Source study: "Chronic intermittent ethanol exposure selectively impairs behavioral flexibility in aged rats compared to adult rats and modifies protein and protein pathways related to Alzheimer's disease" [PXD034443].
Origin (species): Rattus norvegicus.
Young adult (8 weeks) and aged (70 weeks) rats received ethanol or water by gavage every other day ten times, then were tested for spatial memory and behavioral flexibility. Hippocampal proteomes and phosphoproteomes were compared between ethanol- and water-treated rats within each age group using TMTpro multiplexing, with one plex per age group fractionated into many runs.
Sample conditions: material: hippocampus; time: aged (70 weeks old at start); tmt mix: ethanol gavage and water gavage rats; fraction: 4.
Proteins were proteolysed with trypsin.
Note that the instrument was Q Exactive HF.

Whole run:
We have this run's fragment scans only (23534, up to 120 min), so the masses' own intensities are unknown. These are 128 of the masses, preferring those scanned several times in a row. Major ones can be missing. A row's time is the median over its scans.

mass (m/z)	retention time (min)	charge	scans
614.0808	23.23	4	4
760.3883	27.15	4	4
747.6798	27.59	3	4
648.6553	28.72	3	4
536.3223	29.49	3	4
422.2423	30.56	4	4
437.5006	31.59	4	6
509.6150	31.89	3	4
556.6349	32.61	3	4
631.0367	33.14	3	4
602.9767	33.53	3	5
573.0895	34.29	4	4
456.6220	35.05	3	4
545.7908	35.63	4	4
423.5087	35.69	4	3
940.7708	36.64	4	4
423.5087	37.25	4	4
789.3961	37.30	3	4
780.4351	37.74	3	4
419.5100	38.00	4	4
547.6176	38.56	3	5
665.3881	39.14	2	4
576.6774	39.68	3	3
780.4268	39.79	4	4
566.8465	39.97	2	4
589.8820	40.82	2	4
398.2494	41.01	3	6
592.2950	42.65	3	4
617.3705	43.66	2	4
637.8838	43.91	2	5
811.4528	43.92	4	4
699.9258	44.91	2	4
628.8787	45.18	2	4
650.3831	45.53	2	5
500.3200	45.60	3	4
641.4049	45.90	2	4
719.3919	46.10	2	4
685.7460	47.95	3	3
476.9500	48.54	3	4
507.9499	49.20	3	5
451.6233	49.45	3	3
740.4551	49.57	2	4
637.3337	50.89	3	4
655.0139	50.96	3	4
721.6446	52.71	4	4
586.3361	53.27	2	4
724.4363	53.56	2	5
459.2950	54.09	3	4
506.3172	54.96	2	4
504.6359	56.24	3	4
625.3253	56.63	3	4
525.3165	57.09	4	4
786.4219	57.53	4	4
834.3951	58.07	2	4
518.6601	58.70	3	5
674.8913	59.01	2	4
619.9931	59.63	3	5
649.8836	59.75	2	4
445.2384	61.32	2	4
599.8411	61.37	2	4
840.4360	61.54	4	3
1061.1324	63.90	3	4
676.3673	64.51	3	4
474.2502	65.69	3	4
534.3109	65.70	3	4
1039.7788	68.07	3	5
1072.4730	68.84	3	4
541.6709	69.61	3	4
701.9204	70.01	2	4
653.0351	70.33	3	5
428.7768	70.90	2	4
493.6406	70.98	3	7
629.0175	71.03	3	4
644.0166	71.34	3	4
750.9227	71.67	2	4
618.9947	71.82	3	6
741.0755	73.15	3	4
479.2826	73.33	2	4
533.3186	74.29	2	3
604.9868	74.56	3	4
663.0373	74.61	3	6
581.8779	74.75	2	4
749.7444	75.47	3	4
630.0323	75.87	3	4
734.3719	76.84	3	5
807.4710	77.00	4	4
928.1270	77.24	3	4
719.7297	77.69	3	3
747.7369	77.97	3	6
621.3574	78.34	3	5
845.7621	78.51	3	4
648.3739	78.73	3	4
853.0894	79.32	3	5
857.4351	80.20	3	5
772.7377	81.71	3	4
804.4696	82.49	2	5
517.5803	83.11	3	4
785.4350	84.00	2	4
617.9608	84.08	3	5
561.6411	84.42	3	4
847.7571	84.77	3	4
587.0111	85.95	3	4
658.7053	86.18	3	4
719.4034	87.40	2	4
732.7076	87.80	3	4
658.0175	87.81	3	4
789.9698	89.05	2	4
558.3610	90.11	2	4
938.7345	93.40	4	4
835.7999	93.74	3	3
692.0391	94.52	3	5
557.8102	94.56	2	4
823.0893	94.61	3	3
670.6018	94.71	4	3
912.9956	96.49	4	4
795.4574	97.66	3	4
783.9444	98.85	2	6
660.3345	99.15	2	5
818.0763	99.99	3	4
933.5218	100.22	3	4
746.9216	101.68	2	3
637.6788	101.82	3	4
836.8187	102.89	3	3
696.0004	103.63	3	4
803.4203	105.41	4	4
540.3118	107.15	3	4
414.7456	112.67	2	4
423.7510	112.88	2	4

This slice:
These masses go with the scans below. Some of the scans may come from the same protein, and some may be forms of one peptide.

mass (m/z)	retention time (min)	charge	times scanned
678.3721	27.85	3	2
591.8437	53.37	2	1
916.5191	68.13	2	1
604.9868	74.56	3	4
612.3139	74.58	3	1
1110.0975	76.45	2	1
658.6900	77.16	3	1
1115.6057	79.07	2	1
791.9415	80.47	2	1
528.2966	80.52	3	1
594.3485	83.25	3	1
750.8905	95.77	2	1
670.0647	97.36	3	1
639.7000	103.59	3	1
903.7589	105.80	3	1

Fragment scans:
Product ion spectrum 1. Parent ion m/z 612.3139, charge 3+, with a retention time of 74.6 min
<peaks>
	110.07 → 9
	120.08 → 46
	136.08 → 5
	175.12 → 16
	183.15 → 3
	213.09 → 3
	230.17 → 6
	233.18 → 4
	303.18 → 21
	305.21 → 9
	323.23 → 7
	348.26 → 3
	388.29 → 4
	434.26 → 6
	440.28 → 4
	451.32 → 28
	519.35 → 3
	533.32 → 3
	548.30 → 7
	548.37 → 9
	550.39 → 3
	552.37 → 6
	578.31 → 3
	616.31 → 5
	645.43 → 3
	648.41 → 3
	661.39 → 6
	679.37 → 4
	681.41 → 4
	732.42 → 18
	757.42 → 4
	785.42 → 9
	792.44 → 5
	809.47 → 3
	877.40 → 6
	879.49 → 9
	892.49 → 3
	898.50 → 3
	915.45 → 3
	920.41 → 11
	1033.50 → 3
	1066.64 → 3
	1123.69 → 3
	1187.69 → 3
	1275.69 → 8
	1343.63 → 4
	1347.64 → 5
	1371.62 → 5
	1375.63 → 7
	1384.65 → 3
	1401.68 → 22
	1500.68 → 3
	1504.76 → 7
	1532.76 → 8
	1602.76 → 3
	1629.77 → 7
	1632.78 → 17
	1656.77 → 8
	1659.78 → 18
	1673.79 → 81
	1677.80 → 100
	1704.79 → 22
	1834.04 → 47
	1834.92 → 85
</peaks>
Peak labels:
- 175.12: y1+ +R
- 303.18: y2+ +Q
- 1401.68: y12+
- 434.26: b1+ +(tmtpro)-E
- 785.42: b4+ +FGF
- 898.50: b5+ +L
- 1532.76: b11+
- 920.41: y8-NH3+
- 1033.50: y9-NH3+
- 1384.65: y12-NH3+
- 757.42: a4+
- 1504.76: a11+
- 1834.92: parent+
- 120.08: imm. F
- 305.21: tag ion
Potential peptides:
* (tmtpro)-EFGFLPTTPSEQR plus a sodium ion in place of a proton (+21.982 Da), site not determined (35%)
From: Syntaxin-7 (Stx7, O70257), if the peptide is right

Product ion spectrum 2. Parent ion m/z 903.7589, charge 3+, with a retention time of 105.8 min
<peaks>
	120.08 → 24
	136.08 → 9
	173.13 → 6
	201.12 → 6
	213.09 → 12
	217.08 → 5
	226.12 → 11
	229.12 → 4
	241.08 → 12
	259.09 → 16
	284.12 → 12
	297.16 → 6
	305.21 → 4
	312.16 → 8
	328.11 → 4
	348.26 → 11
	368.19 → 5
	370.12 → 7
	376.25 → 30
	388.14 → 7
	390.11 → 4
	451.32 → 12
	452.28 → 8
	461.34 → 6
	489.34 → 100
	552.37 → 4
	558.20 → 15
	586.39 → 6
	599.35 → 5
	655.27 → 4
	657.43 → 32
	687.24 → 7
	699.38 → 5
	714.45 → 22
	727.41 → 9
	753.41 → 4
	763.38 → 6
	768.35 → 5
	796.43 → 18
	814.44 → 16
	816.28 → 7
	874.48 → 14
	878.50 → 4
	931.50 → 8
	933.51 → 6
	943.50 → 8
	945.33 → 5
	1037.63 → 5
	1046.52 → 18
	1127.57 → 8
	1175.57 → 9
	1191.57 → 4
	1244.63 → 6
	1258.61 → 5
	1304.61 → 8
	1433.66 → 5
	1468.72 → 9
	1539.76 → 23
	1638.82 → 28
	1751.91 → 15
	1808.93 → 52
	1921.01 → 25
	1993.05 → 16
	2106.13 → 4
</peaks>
Peak labels:
- 376.25: b1+ +(tmtpro)-A
- 489.34: b2+ +I
- 586.39: b3+ +P
- 657.43: b4+ +A
- 714.45: b5+ +G
- 874.48: b6+ +C(cam)
- 931.50: b7+ +G
- 1046.52: b8+ +D
- 1175.57: b9+ +E
- 1304.61: b10+ +E
- 1433.66: b11+ +E
- 1258.61: y11-H2O+
- 348.26: a1+
- 461.34: a2+
- 226.12: internal PAG
- 370.12: internal EEE-H2O
- 388.14: internal EEE
- 390.11: internal GC(cam)GD
- 558.20: internal PAGC(cam)GD
- 305.21: tag ion
Potential peptides:
* (tmtpro)-AIPAGC(cam)GDEEEEEEESILDTVL (99%)
From: Complexin-2 (Cplx2, P84087)

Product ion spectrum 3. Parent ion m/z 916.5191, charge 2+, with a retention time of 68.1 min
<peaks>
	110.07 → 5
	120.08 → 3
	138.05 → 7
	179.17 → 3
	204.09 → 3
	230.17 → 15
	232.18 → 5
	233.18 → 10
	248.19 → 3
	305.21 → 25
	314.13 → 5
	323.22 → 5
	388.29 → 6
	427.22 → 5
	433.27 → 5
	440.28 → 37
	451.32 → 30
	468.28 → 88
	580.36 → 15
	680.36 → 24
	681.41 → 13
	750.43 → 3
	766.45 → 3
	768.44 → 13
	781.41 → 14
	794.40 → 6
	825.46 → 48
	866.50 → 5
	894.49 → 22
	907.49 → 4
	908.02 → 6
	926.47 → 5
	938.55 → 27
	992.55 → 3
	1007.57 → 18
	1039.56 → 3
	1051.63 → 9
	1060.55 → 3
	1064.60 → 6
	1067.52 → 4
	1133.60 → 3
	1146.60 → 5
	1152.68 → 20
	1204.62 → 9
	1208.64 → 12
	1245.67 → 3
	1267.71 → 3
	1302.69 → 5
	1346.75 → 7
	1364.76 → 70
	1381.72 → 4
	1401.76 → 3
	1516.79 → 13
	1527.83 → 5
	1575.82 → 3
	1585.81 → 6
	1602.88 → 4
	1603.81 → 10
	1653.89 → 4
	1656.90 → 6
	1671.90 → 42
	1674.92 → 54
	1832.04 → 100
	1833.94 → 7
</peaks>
Peak labels:
- 451.32: y1+ +K(tmtpro)
- 580.36: y2+ +E
- 681.41: y3+ +T
- 768.44: y4+ +S
- 825.46: y5+ +G
- 938.55: y6+ +L
- 1051.63: y7+ +L
- 1152.68: y8+ +T
- 1267.71: y9+ +D
- 1364.76: y10+ +P
- 468.28: b1+ +(tmtpro)-Y
- 680.36: b3+ +PD
- 781.41: b4+ +T
- 894.49: b5+ +L
- 1007.57: b6+ +L
- 1064.60: b7+ +G
- 1381.72: b10+ +STE
- 750.43: y4-H2O+
- 1346.75: y10-H2O+
- 440.28: a1+
- 866.50: a5+
- 1832.04: parent+
- 314.13: internal PDT
- 427.22: internal PDTL
- 305.21: tag ion
Potential peptides:
* (tmtpro)-YPDTLLGSTEK(tmtpro) (99%)
From: A-type voltage-gated potassium channel KCND3 (Kcnd3, Q62897)

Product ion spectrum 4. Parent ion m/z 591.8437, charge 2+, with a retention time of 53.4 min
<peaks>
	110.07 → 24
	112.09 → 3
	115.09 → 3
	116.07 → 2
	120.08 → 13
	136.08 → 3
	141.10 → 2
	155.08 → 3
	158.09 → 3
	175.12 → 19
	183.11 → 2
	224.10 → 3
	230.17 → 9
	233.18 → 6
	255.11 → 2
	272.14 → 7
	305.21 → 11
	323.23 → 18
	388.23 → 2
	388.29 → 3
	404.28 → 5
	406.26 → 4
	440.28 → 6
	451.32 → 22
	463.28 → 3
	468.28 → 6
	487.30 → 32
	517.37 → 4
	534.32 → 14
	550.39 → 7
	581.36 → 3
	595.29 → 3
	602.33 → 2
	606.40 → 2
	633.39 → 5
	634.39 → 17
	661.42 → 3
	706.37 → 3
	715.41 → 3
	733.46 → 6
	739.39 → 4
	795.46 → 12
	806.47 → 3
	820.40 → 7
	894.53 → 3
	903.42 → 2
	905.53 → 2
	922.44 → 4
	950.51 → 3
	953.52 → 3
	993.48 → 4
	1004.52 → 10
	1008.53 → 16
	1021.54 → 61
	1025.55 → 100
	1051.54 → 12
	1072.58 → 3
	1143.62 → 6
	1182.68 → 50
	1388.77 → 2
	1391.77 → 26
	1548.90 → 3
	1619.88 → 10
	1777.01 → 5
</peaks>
Peak labels:
- 175.12: y1+ +R
- 388.23: y3+ +VN
- 487.30: y4+ +V
- 602.33: y5+ +D
- 715.41: y6+ +L
- 468.28: b1+ +(tmtpro)-Y
- 581.36: b2+ +L
- 795.46: b4+ +DV
- 894.53: b5+ +V
- 158.09: y1-NH3+
- 272.14: y2-NH3+
- 440.28: a1+
- 1182.68: parent+
- 112.09: imm. R-NH3
- 136.08: imm. Y
- 305.21: tag ion
Potential peptides:
* (tmtpro)-YLDVVNR (99%)
From: VWFA and cache domain-containing protein 1 (Cachd1, A0A8I6A388)

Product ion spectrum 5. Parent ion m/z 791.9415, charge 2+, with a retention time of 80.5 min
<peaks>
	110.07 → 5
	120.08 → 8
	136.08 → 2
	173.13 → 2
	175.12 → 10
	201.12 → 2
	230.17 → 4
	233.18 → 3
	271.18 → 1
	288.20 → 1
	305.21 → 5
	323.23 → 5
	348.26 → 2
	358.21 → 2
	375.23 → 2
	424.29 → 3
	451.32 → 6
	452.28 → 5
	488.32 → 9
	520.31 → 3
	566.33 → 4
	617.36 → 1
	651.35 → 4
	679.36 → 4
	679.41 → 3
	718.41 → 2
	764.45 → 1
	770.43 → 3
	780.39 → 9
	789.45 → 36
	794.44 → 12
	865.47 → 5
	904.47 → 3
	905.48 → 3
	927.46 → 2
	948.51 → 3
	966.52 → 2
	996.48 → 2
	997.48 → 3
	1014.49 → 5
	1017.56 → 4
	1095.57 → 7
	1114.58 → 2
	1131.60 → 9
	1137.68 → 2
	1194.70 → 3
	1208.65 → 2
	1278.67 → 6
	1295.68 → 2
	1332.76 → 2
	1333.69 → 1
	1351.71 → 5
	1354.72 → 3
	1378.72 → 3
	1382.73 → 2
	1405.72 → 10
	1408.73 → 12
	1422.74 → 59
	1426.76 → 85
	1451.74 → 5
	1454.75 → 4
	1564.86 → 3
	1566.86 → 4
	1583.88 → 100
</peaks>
Peak labels:
- 175.12: y1+ +R
- 288.20: y2+ +I
- 375.23: y3+ +S
- 488.32: y4+ +L
- 617.36: y5+ +E
- 718.41: y6+ +T
- 789.45: y7+ +A
- 904.47: y8+ +D
- 1017.56: y9+ +L
- 1131.60: y10+ +N
- 452.28: b1+ +(tmtpro)-F
- 566.33: b2+ +N
- 679.41: b3+ +L
- 794.44: b4+ +D
- 865.47: b5+ +A
- 966.52: b6+ +T
- 1095.57: b7+ +E
- 1208.65: b8+ +L
- 1295.68: b9+ +S
- 271.18: y2-NH3+
- 358.21: y3-NH3+
- 1114.58: y10-NH3+
- 948.51: b6-H2O+
- 424.29: a1+
- 120.08: imm. F
- 305.21: tag ion
- 905.48: y8+ 13C
Potential peptides:
* (tmtpro)-FNLDATELSIR (99%)
From: Syntaxin-6 (Stx6, Q63635)

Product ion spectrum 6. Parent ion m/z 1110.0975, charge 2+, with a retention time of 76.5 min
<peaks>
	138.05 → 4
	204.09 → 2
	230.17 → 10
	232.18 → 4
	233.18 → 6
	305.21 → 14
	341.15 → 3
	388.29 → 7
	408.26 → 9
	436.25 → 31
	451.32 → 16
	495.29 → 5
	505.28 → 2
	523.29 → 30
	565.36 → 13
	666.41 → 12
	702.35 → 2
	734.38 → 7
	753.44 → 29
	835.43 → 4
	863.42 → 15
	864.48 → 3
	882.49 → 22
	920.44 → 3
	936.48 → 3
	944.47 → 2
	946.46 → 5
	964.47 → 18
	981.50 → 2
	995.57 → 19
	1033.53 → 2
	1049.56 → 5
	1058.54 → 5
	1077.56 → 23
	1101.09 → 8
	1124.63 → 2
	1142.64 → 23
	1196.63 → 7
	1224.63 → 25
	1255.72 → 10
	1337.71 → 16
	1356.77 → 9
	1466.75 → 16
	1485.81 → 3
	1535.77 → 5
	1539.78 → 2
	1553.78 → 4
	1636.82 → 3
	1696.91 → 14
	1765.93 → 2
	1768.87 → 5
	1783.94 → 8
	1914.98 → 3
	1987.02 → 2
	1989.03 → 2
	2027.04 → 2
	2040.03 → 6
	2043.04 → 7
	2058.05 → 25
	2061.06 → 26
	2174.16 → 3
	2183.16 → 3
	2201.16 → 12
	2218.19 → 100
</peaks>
Peak labels:
- 451.32: y1+ +K(tmtpro)
- 565.36: y2+ +N
- 666.41: y3+ +T
- 753.44: y4+ +S
- 882.49: y5+ +E
- 995.57: y6+ +L
- 1142.64: y7+ +F
- 1255.72: y8+ +L
- 1356.77: y9+ +T
- 1485.81: y10+ +E
- 1696.91: y12+ +PN
- 1783.94: y13+ +S
- 436.25: b1+ +(tmtpro)-M
- 523.29: b2+ +S
- 734.38: b4+ +PN
- 863.42: b5+ +E
- 964.47: b6+ +T
- 1077.56: b7+ +L
- 1224.63: b8+ +F
- 1337.71: b9+ +L
- 1466.75: b10+ +E
- 1553.78: b11+ +S
- 1768.87: b13+ +TN
- 864.48: y5-H2O+
- 1124.63: y7-H2O+
- 1765.93: y13-H2O+
- 505.28: b2-H2O+
- 946.46: b6-H2O+
- 1535.77: b11-H2O+
- 1636.82: b12-H2O+
- 408.26: a1+
- 495.29: a2+
- 835.43: a5+
- 936.48: a6+
- 1049.56: a7+
- 1196.63: a8+
- 1101.09: parent-H2O++
- 341.15: internal PNE
- 702.35: internal PNETLF
- 305.21: tag ion
Potential peptides:
* (tmtpro)-MSPNETLFLESTNK(tmtpro) (99%)
From: Ras-related GTP-binding protein (Rragc, A0ABK0LH83)

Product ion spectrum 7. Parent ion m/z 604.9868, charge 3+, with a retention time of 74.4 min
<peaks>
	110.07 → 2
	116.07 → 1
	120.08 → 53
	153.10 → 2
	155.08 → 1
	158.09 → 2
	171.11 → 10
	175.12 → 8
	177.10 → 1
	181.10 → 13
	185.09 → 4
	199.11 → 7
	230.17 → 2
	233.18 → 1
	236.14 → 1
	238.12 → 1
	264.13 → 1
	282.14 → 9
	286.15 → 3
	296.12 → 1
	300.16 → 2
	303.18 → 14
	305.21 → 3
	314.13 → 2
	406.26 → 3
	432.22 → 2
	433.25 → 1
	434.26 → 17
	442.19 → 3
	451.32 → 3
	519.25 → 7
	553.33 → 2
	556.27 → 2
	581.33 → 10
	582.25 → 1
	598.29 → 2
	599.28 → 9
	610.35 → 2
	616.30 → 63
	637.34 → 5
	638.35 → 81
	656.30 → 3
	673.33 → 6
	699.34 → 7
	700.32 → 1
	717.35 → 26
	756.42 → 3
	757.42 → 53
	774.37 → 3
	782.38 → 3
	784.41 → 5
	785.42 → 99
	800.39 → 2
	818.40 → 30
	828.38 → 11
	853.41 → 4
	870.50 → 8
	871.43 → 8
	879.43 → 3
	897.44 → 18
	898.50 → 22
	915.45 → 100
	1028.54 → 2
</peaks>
Peak labels:
- 175.12: y1+ +R
- 303.18: y2+ +Q
- 432.22: y3+ +E
- 519.25: y4+ +S
- 616.30: y5+ +P
- 717.35: y6+ +T
- 818.40: y7+ +T
- 915.45: y8+ +P
- 1028.54: y9+ +L
- 434.26: b1+ +(tmtpro)-E
- 581.33: b2+ +F
- 638.35: b3+ +G
- 785.42: b4+ +F
- 898.50: b5+ +L
- 158.09: y1-NH3+
- 286.15: y2-NH3+
- 598.29: y5-H2O+
- 599.28: y5-NH3+
- 699.34: y6-H2O+
- 700.32: y6-NH3+
- 800.39: y7-H2O+
- 897.44: y8-H2O+
- 406.26: a1+
- 553.33: a2+
- 610.35: a3+
- 757.42: a4+
- 870.50: a5+
- 171.11: internal PT-CO
- 181.10: internal PT-H2O
- 185.09: internal PS
- 199.11: internal PT
- 282.14: internal PTT-H2O
- 296.12: internal PSE-H2O
- 300.16: internal PTT
- 314.13: internal PSE
- 442.19: internal PSEQ
- 120.08: imm. F
- 305.21: tag ion
Potential peptides:
* (tmtpro)-EFGFLPTTPSEQR (99%)
From: Syntaxin-7 (Stx7, O70257)

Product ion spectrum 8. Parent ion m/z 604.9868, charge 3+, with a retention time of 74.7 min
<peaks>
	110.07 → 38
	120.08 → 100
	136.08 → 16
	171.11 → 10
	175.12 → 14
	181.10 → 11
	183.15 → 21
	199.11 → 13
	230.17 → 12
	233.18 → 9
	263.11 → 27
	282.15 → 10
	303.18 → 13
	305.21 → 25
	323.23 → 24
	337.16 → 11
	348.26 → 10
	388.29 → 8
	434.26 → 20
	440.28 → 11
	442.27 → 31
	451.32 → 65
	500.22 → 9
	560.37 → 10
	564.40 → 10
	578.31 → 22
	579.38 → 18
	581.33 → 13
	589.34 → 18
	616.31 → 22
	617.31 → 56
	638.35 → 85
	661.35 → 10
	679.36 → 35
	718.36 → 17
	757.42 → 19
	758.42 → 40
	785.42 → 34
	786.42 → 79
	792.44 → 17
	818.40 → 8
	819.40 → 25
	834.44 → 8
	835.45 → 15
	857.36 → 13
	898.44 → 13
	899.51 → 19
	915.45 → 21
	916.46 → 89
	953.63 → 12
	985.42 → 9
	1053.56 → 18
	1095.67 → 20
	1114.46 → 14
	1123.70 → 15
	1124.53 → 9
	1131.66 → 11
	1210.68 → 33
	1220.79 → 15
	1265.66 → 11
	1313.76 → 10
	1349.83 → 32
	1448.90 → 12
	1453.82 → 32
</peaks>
The same precursor as scan 7 and at about the same time. Shared peaks include that scan's b2+, b3+, b4+, y1+, y2+, y5+, y7+ and y8+.
Peak labels:
- 175.12: y1+ +R
- 303.18: y2+ +Q
- 616.31: y5+ +PSE
- 818.40: y7+ +TT
- 915.45: y8+ +P
- 434.26: b1+ +(tmtpro)-E
- 581.33: b2+ +F
- 638.35: b3+ +G
- 785.42: b4+ +F
- 757.42: a4+
- 120.08: imm. F
- 305.21: tag ion
Potential peptides:
* (tmtpro)-EFGFLPTTPSEQR (99%)
From: Syntaxin-7 (Stx7, O70257)

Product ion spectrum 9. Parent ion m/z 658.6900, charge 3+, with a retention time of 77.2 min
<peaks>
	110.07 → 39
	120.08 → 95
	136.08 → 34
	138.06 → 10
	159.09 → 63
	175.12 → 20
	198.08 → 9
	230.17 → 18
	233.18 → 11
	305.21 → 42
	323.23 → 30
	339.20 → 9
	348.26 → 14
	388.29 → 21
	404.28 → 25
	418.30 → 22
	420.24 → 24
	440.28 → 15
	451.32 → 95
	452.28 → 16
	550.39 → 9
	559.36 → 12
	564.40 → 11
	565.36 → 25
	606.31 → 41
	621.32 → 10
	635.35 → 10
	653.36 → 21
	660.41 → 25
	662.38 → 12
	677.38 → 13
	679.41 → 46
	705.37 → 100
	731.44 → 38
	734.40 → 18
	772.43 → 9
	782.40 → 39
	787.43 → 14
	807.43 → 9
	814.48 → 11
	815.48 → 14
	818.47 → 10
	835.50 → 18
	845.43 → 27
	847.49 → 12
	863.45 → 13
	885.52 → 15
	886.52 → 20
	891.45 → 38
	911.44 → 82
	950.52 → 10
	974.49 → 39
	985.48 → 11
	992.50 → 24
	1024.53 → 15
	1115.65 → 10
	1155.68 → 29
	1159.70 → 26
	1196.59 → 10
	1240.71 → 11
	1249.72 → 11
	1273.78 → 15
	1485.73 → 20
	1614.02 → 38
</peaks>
Peak labels:
- 451.32: y1+ +K(tmtpro)
- 565.36: y2+ +N
- 679.41: y3+ +N
- 835.50: y5+ +GV
- 635.35: y8++ +WTF
- 420.24: b1+ +(tmtpro)-N(deam)
- 606.31: b3+ +GE
- 705.37: b4+ +V
- 891.45: b5+ +W
- 992.50: b6+ +T
- 1196.59: b8+ +FG
- 662.38: y3-NH3+
- 818.47: y5-NH3+
- 974.49: b6-H2O+
- 677.38: a4+
- 120.08: imm. F
- 159.09: imm. W
- 305.21: tag ion
Potential peptides:
* (tmtpro)-N(deam)GEVWTFGVNNK(tmtpro) (99%)
From: RCR-type E3 ubiquitin transferase (Mycbp2, A0A8I6A2N3)

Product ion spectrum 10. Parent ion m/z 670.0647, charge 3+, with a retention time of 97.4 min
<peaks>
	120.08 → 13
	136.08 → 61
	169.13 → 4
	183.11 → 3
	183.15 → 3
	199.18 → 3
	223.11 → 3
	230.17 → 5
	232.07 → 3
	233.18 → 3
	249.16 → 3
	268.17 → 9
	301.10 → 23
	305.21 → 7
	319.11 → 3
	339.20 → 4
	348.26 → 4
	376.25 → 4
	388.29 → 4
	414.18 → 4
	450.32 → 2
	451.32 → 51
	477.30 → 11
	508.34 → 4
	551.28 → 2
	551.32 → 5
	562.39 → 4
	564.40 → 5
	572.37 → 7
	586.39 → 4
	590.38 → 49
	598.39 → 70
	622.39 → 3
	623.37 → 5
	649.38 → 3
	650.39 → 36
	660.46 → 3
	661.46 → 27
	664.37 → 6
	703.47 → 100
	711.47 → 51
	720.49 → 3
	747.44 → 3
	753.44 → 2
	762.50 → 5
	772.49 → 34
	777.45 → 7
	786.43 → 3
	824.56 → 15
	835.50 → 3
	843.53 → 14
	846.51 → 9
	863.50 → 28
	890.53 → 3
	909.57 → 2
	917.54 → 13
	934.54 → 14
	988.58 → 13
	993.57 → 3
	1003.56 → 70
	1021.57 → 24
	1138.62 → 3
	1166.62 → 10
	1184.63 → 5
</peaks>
Peak labels:
- 451.32: y1+ +K(tmtpro)
- 598.39: y2+ +F
- 711.47: y3+ +L
- 824.56: y4+ +I
- 376.25: b1+ +(tmtpro)-A
- 477.30: b2+ +T
- 590.38: b3+ +I
- 703.47: b4+ +L
- 863.50: b5+ +C(cam)
- 934.54: b6+ +A
- 1021.57: b7+ +S
- 1184.63: b8+ +Y
- 572.37: b3-H2O+
- 1003.56: b7-H2O+
- 1166.62: b8-H2O+
- 348.26: a1+
- 562.39: a3+
- 835.50: a5+
- 993.57: a7+
- 232.07: internal C(cam)A
- 301.10: internal C(cam)AS-H2O
- 319.11: internal C(cam)AS
- 120.08: imm. F
- 136.08: imm. Y
- 305.21: tag ion
Potential peptides:
* (tmtpro)-ATILC(cam)ASYILFK(tmtpro) (99%)
From: Replication protein A3 (Rpa3, D4A845)
Likely interfering peptide: (tmtpro)-M(ox)VVPVAALFTPLK(tmtpro)/3 at m/z 670.75, with b2+ 551.32, y2+ 564.40, b3+ 650.39, y3+ 661.46, b4+ 747.44, y4+ 762.50, b5+ 846.51, y5+ 909.57, b6+ 917.54, b7+ 988.58

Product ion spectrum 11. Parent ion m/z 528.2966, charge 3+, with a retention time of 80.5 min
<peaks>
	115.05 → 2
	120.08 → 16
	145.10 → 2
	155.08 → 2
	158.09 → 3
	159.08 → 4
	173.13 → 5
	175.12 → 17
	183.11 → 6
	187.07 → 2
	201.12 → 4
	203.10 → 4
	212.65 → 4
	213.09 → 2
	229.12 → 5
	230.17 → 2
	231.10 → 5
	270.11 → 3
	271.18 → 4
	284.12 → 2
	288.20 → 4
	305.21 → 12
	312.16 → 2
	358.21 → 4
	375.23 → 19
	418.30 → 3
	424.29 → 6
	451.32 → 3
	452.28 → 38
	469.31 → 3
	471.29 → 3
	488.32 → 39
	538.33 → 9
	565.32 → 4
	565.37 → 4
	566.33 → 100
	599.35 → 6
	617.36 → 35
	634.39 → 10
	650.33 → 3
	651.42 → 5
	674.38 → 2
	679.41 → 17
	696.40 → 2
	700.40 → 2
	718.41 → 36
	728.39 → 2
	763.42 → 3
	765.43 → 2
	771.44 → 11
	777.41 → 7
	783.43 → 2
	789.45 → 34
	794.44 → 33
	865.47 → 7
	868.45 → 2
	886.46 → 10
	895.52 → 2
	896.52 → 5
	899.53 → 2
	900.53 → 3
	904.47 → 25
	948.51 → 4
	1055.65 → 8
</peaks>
The same neutral mass as scan 5, in a different charge state and at about the same time. The peaks in common include scan 5's y1+, y2+, y3+, y4+, y5+, y6+, y7+ and y8+.
Peak labels:
- 175.12: y1+ +R
- 288.20: y2+ +I
- 375.23: y3+ +S
- 488.32: y4+ +L
- 617.36: y5+ +E
- 718.41: y6+ +T
- 789.45: y7+ +A
- 904.47: y8+ +D
- 452.28: b1+ +(tmtpro)-F
- 566.33: b2+ +N
- 679.41: b3+ +L
- 794.44: b4+ +D
- 865.47: b5+ +A
- 158.09: y1-NH3+
- 271.18: y2-NH3+
- 358.21: y3-NH3+
- 471.29: y4-NH3+
- 599.35: y5-H2O+
- 700.40: y6-H2O+
- 771.44: y7-H2O+
- 886.46: y8-H2O+
- 777.41: b4-NH3+
- 948.51: b6-H2O+
- 424.29: a1+
- 538.33: a2+
- 651.42: a3+
- 159.08: internal DA-CO
- 173.13: internal LS-CO
- 183.11: internal LS-H2O
- 187.07: internal DA
- 201.12: internal LS
- 203.10: internal TE-CO
- 213.09: internal TE-H2O
- 229.12: internal LD
- 231.10: internal TE
- 120.08: imm. F
- 305.21: tag ion
Potential peptides:
* (tmtpro)-FNLDATELSIR (99%)
From: Syntaxin-6 (Stx6, Q63635)

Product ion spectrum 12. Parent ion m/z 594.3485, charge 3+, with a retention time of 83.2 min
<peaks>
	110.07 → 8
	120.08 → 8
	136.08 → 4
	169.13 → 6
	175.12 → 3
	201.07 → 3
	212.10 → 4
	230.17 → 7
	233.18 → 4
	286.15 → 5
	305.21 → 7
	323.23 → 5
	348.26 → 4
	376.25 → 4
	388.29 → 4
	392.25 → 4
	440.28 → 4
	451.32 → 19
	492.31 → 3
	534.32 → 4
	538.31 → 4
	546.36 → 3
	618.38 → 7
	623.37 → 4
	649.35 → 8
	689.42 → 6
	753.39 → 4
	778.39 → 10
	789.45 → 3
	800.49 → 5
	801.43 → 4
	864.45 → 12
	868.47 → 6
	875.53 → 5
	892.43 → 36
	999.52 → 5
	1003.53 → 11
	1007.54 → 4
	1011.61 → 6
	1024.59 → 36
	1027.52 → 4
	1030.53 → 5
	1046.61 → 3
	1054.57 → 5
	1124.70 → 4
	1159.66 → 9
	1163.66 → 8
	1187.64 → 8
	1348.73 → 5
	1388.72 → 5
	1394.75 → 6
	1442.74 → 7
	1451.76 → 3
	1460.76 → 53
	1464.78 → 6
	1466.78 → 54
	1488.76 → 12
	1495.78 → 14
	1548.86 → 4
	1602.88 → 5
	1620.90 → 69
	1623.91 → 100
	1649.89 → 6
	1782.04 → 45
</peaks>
Peak labels:
- 451.32: y1+ +K(tmtpro)
- 1163.66: y7+
- 376.25: b1+ +(tmtpro)-A
- 618.38: b3+ +LE
- 689.42: b4+ +A
- 1054.57: b7+ +TIE(na)
- 348.26: a1+
- 136.08: imm. Y
- 305.21: tag ion
Potential peptides:
* (tmtpro)-ALEATIEYIK(tmtpro) with a sodium ion in place of a proton (+21.982 Da) (unlocalised) (30%)
From: Talin 2 (Tln2, D3ZA84), if the peptide is right

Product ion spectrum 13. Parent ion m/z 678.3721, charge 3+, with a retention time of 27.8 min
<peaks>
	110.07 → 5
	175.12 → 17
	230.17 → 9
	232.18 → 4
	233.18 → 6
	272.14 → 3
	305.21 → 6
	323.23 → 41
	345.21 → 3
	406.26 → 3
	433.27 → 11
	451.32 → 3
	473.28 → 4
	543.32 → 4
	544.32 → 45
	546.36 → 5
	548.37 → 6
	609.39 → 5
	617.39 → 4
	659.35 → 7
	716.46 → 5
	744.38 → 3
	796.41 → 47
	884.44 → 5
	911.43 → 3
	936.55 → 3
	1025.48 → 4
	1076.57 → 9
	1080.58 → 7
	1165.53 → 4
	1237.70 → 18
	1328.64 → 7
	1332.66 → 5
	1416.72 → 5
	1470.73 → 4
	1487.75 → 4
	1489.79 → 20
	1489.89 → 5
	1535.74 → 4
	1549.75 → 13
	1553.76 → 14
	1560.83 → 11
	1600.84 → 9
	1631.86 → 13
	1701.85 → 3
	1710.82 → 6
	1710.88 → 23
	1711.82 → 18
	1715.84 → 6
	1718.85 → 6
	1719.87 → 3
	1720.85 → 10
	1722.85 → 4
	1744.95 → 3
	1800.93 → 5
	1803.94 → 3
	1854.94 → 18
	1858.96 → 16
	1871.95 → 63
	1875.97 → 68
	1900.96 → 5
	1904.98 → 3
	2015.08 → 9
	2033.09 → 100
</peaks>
Peak labels: nothing assigned
Potential peptides: none found

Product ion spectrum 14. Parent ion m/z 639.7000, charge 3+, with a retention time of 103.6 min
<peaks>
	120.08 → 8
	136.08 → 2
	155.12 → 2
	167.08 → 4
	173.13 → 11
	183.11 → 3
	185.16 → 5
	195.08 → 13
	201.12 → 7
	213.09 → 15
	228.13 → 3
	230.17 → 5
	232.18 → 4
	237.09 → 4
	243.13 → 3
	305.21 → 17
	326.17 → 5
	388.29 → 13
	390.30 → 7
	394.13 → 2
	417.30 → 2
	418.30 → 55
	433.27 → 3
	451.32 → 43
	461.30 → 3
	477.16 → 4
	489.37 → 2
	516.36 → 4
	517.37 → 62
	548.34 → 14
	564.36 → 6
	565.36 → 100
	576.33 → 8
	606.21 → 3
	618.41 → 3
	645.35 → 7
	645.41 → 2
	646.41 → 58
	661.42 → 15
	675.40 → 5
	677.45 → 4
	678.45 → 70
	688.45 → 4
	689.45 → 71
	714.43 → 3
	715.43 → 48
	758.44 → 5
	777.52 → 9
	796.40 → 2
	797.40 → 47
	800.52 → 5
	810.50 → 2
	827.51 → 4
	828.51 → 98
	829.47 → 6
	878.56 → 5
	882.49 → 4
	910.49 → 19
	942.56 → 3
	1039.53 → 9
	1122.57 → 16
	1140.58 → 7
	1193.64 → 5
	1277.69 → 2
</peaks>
Peak labels:
- 451.32: y1+ +K(tmtpro)
- 565.36: y2+ +N
- 678.45: y3+ +L
- 777.52: y4+ +V
- 878.56: y5+ +T
- 418.30: b1+ +(tmtpro)-L
- 517.37: b2+ +V
- 646.41: b3+ +E
- 797.40: b4+ +C(triox)
- 910.49: b5+ +L
- 1039.53: b6+ +E
- 1140.58: b7+ +T
- 548.34: y2-NH3+
- 661.42: y3-NH3+
- 1122.57: b7-H2O+
- 390.30: a1+
- 489.37: a2+
- 618.41: a3+
- 882.49: a5+
- 173.13: internal TV-CO
- 183.11: internal TV-H2O
- 201.12: internal TV
- 228.13: internal LN
- 243.13: internal LE
- 394.13: internal EC(triox)L
- 305.21: tag ion
Potential peptides:
* (tmtpro)-LVEC(triox)LETVLNK(tmtpro) (90%)
From: AP-2 complex subunit alpha (Ap2a1, D3ZUY8)

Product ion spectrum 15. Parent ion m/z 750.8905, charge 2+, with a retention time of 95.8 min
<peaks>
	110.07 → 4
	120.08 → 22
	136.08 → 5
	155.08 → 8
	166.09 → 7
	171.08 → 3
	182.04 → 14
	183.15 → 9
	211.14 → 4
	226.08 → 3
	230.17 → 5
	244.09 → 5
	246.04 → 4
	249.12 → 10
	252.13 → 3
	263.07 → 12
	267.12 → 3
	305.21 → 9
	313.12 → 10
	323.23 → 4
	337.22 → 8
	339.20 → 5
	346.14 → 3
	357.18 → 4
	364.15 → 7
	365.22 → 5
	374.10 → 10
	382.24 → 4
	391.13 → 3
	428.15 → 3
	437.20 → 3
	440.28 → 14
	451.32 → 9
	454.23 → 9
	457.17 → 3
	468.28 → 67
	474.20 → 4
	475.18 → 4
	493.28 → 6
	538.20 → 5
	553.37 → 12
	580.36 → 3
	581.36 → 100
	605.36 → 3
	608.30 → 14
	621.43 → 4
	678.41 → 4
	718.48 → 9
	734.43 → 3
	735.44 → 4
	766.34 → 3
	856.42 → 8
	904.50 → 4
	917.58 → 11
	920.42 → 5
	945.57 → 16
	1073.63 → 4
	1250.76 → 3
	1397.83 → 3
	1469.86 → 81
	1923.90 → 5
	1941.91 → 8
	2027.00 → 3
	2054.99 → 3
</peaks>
Peak labels:
- 166.09: y1+ +F
- 313.12: y2+ +M(ox)
- 428.15: y3+ +D
- 766.34: y6+ +PLQ
- 920.42: y8+ +PG
- 468.28: b1+ +(tmtpro)-Y
- 581.36: b2+ +L
- 678.41: b3+ +P
- 735.44: b4+ +G
- 945.57: b6+ +PL
- 1073.63: b7+ +Q
- 249.12: y2-CH4SO+
- 364.15: y3-CH4SO+
- 538.20: y4-H2O+
- 856.42: y8-CH4SO+
- 440.28: a1+
- 553.37: a2+
- 917.58: a6+
- 155.08: internal PG
- 183.15: internal LP-CO
- 211.14: internal LP
- 244.09: internal QD
- 252.13: internal PGP
- 263.07: internal DM(ox)
- 339.20: internal PLQ
- 357.18: internal LQD
- 365.22: internal LPGP
- 391.13: internal QDM(ox)
- 454.23: internal PLQD
- 493.28: internal PGPLQ
- 608.30: internal PGPLQD
- 120.08: imm. F
- 136.08: imm. Y
- 305.21: tag ion
Potential peptides:
* (tmtpro)-YLPGPLQDM(ox)F (99%)
From: Complexin-2 (Cplx2, P84087) (or a close relative)

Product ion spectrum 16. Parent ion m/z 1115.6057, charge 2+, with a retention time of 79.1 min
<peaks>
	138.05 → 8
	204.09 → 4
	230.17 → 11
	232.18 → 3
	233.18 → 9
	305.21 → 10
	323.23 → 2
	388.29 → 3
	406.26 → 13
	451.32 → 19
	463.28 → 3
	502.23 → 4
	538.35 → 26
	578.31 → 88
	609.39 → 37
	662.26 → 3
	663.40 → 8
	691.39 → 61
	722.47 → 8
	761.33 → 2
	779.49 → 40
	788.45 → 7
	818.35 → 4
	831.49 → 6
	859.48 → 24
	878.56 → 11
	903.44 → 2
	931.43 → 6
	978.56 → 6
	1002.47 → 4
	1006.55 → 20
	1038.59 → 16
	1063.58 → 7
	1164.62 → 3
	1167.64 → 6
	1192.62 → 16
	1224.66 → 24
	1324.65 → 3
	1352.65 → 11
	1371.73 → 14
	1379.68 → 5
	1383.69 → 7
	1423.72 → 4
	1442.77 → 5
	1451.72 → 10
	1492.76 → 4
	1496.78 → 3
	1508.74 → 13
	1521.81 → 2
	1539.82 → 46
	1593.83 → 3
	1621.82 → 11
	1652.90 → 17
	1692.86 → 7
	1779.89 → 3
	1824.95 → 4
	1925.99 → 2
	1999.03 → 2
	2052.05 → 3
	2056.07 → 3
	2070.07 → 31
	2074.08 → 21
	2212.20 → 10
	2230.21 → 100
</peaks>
Peak labels:
- 451.32: y1+ +K(tmtpro)
- 538.35: y2+ +S
- 609.39: y3+ +A
- 722.47: y4+ +I
- 779.49: y5+ +G
- 878.56: y6+ +V
- 1038.59: y7+ +C(cam)
- 1167.64: y8+ +E
- 1224.66: y9+ +G
- 1371.73: y10+ +F
- 1442.77: y11+ +A
- 1539.82: y12+ +P
- 1652.90: y13+ +L
- 1824.95: y15+ +GD
- 406.26: b1+ +(tmtpro)-T
- 463.28: b2+ +G
- 578.31: b3+ +D
- 691.39: b4+ +L
- 788.45: b5+ +P
- 859.48: b6+ +A
- 1006.55: b7+ +F
- 1063.58: b8+ +G
- 1192.62: b9+ +E
- 1352.65: b10+ +C(cam)
- 1451.72: b11+ +V
- 1508.74: b12+ +G
- 1621.82: b13+ +I
- 1692.86: b14+ +A
- 1779.89: b15+ +S
- 1521.81: y12-H2O+
- 663.40: a4+
- 831.49: a6+
- 978.56: a7+
- 1164.62: a9+
- 1324.65: a10+
- 1423.72: a11+
- 1593.83: a13+
- 2230.21: parent+
- 502.23: internal PAFGE
- 662.26: internal PAFGEC(cam)
- 305.21: tag ion
Potential peptides:
* (tmtpro)-TGDLPAFGEC(cam)VGIASK(tmtpro) (99%)
From: Talin 2 (Tln2, D3ZA84)

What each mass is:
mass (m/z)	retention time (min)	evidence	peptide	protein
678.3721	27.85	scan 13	unassigned	-
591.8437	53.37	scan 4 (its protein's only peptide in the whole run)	(tmtpro)-YLDVVNR	Cachd1 (rests on one peptide)
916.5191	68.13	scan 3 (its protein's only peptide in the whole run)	(tmtpro)-YPDTLLGSTEK(tmtpro)	Kcnd3 (rests on one peptide)
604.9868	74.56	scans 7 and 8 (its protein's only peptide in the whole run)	(tmtpro)-EFGFLPTTPSEQR	Stx7 (rests on one peptide)
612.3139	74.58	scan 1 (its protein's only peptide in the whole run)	(tmtpro)-EFGFLPTTPSEQR, carrying a sodium ion in place of a proton (+21.982 Da) at an undetermined site (only a guess)	Stx7, if the peptide is right (rests on one peptide)
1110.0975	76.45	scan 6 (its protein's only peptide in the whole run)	(tmtpro)-MSPNETLFLESTNK(tmtpro)	Rragc (rests on one peptide)
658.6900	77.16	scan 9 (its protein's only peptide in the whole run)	(tmtpro)-N(deam)GEVWTFGVNNK(tmtpro)	Mycbp2 (rests on one peptide)
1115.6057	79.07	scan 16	(tmtpro)-TGDLPAFGEC(cam)VGIASK(tmtpro)	Tln2
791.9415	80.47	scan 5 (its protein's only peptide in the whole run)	(tmtpro)-FNLDATELSIR	Stx6 (rests on one peptide)
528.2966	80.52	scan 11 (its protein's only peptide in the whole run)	(tmtpro)-FNLDATELSIR	Stx6 (rests on one peptide)
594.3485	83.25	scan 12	(tmtpro)-ALEATIEYIK(tmtpro) + a sodium ion in place of a proton (+21.982 Da) (site open) (only a guess)	Tln2, if the peptide is right
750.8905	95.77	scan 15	(tmtpro)-YLPGPLQDM(ox)F	Cplx2 (or a close relative)
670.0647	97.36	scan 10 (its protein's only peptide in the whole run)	(tmtpro)-ATILC(cam)ASYILFK(tmtpro)	Rpa3 (rests on one peptide)
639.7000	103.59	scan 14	(tmtpro)-LVEC(triox)LETVLNK(tmtpro)	Ap2a1
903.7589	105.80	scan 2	(tmtpro)-AIPAGC(cam)GDEEEEEEESILDTVL	Cplx2

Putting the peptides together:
- Scans 2 and 15: 2 peptides of Complexin-2 (Cplx2, P84087). These scans cover residues 100-121 and 123-132 of its 134 residues. 1 of the peptides could also come from a close relative.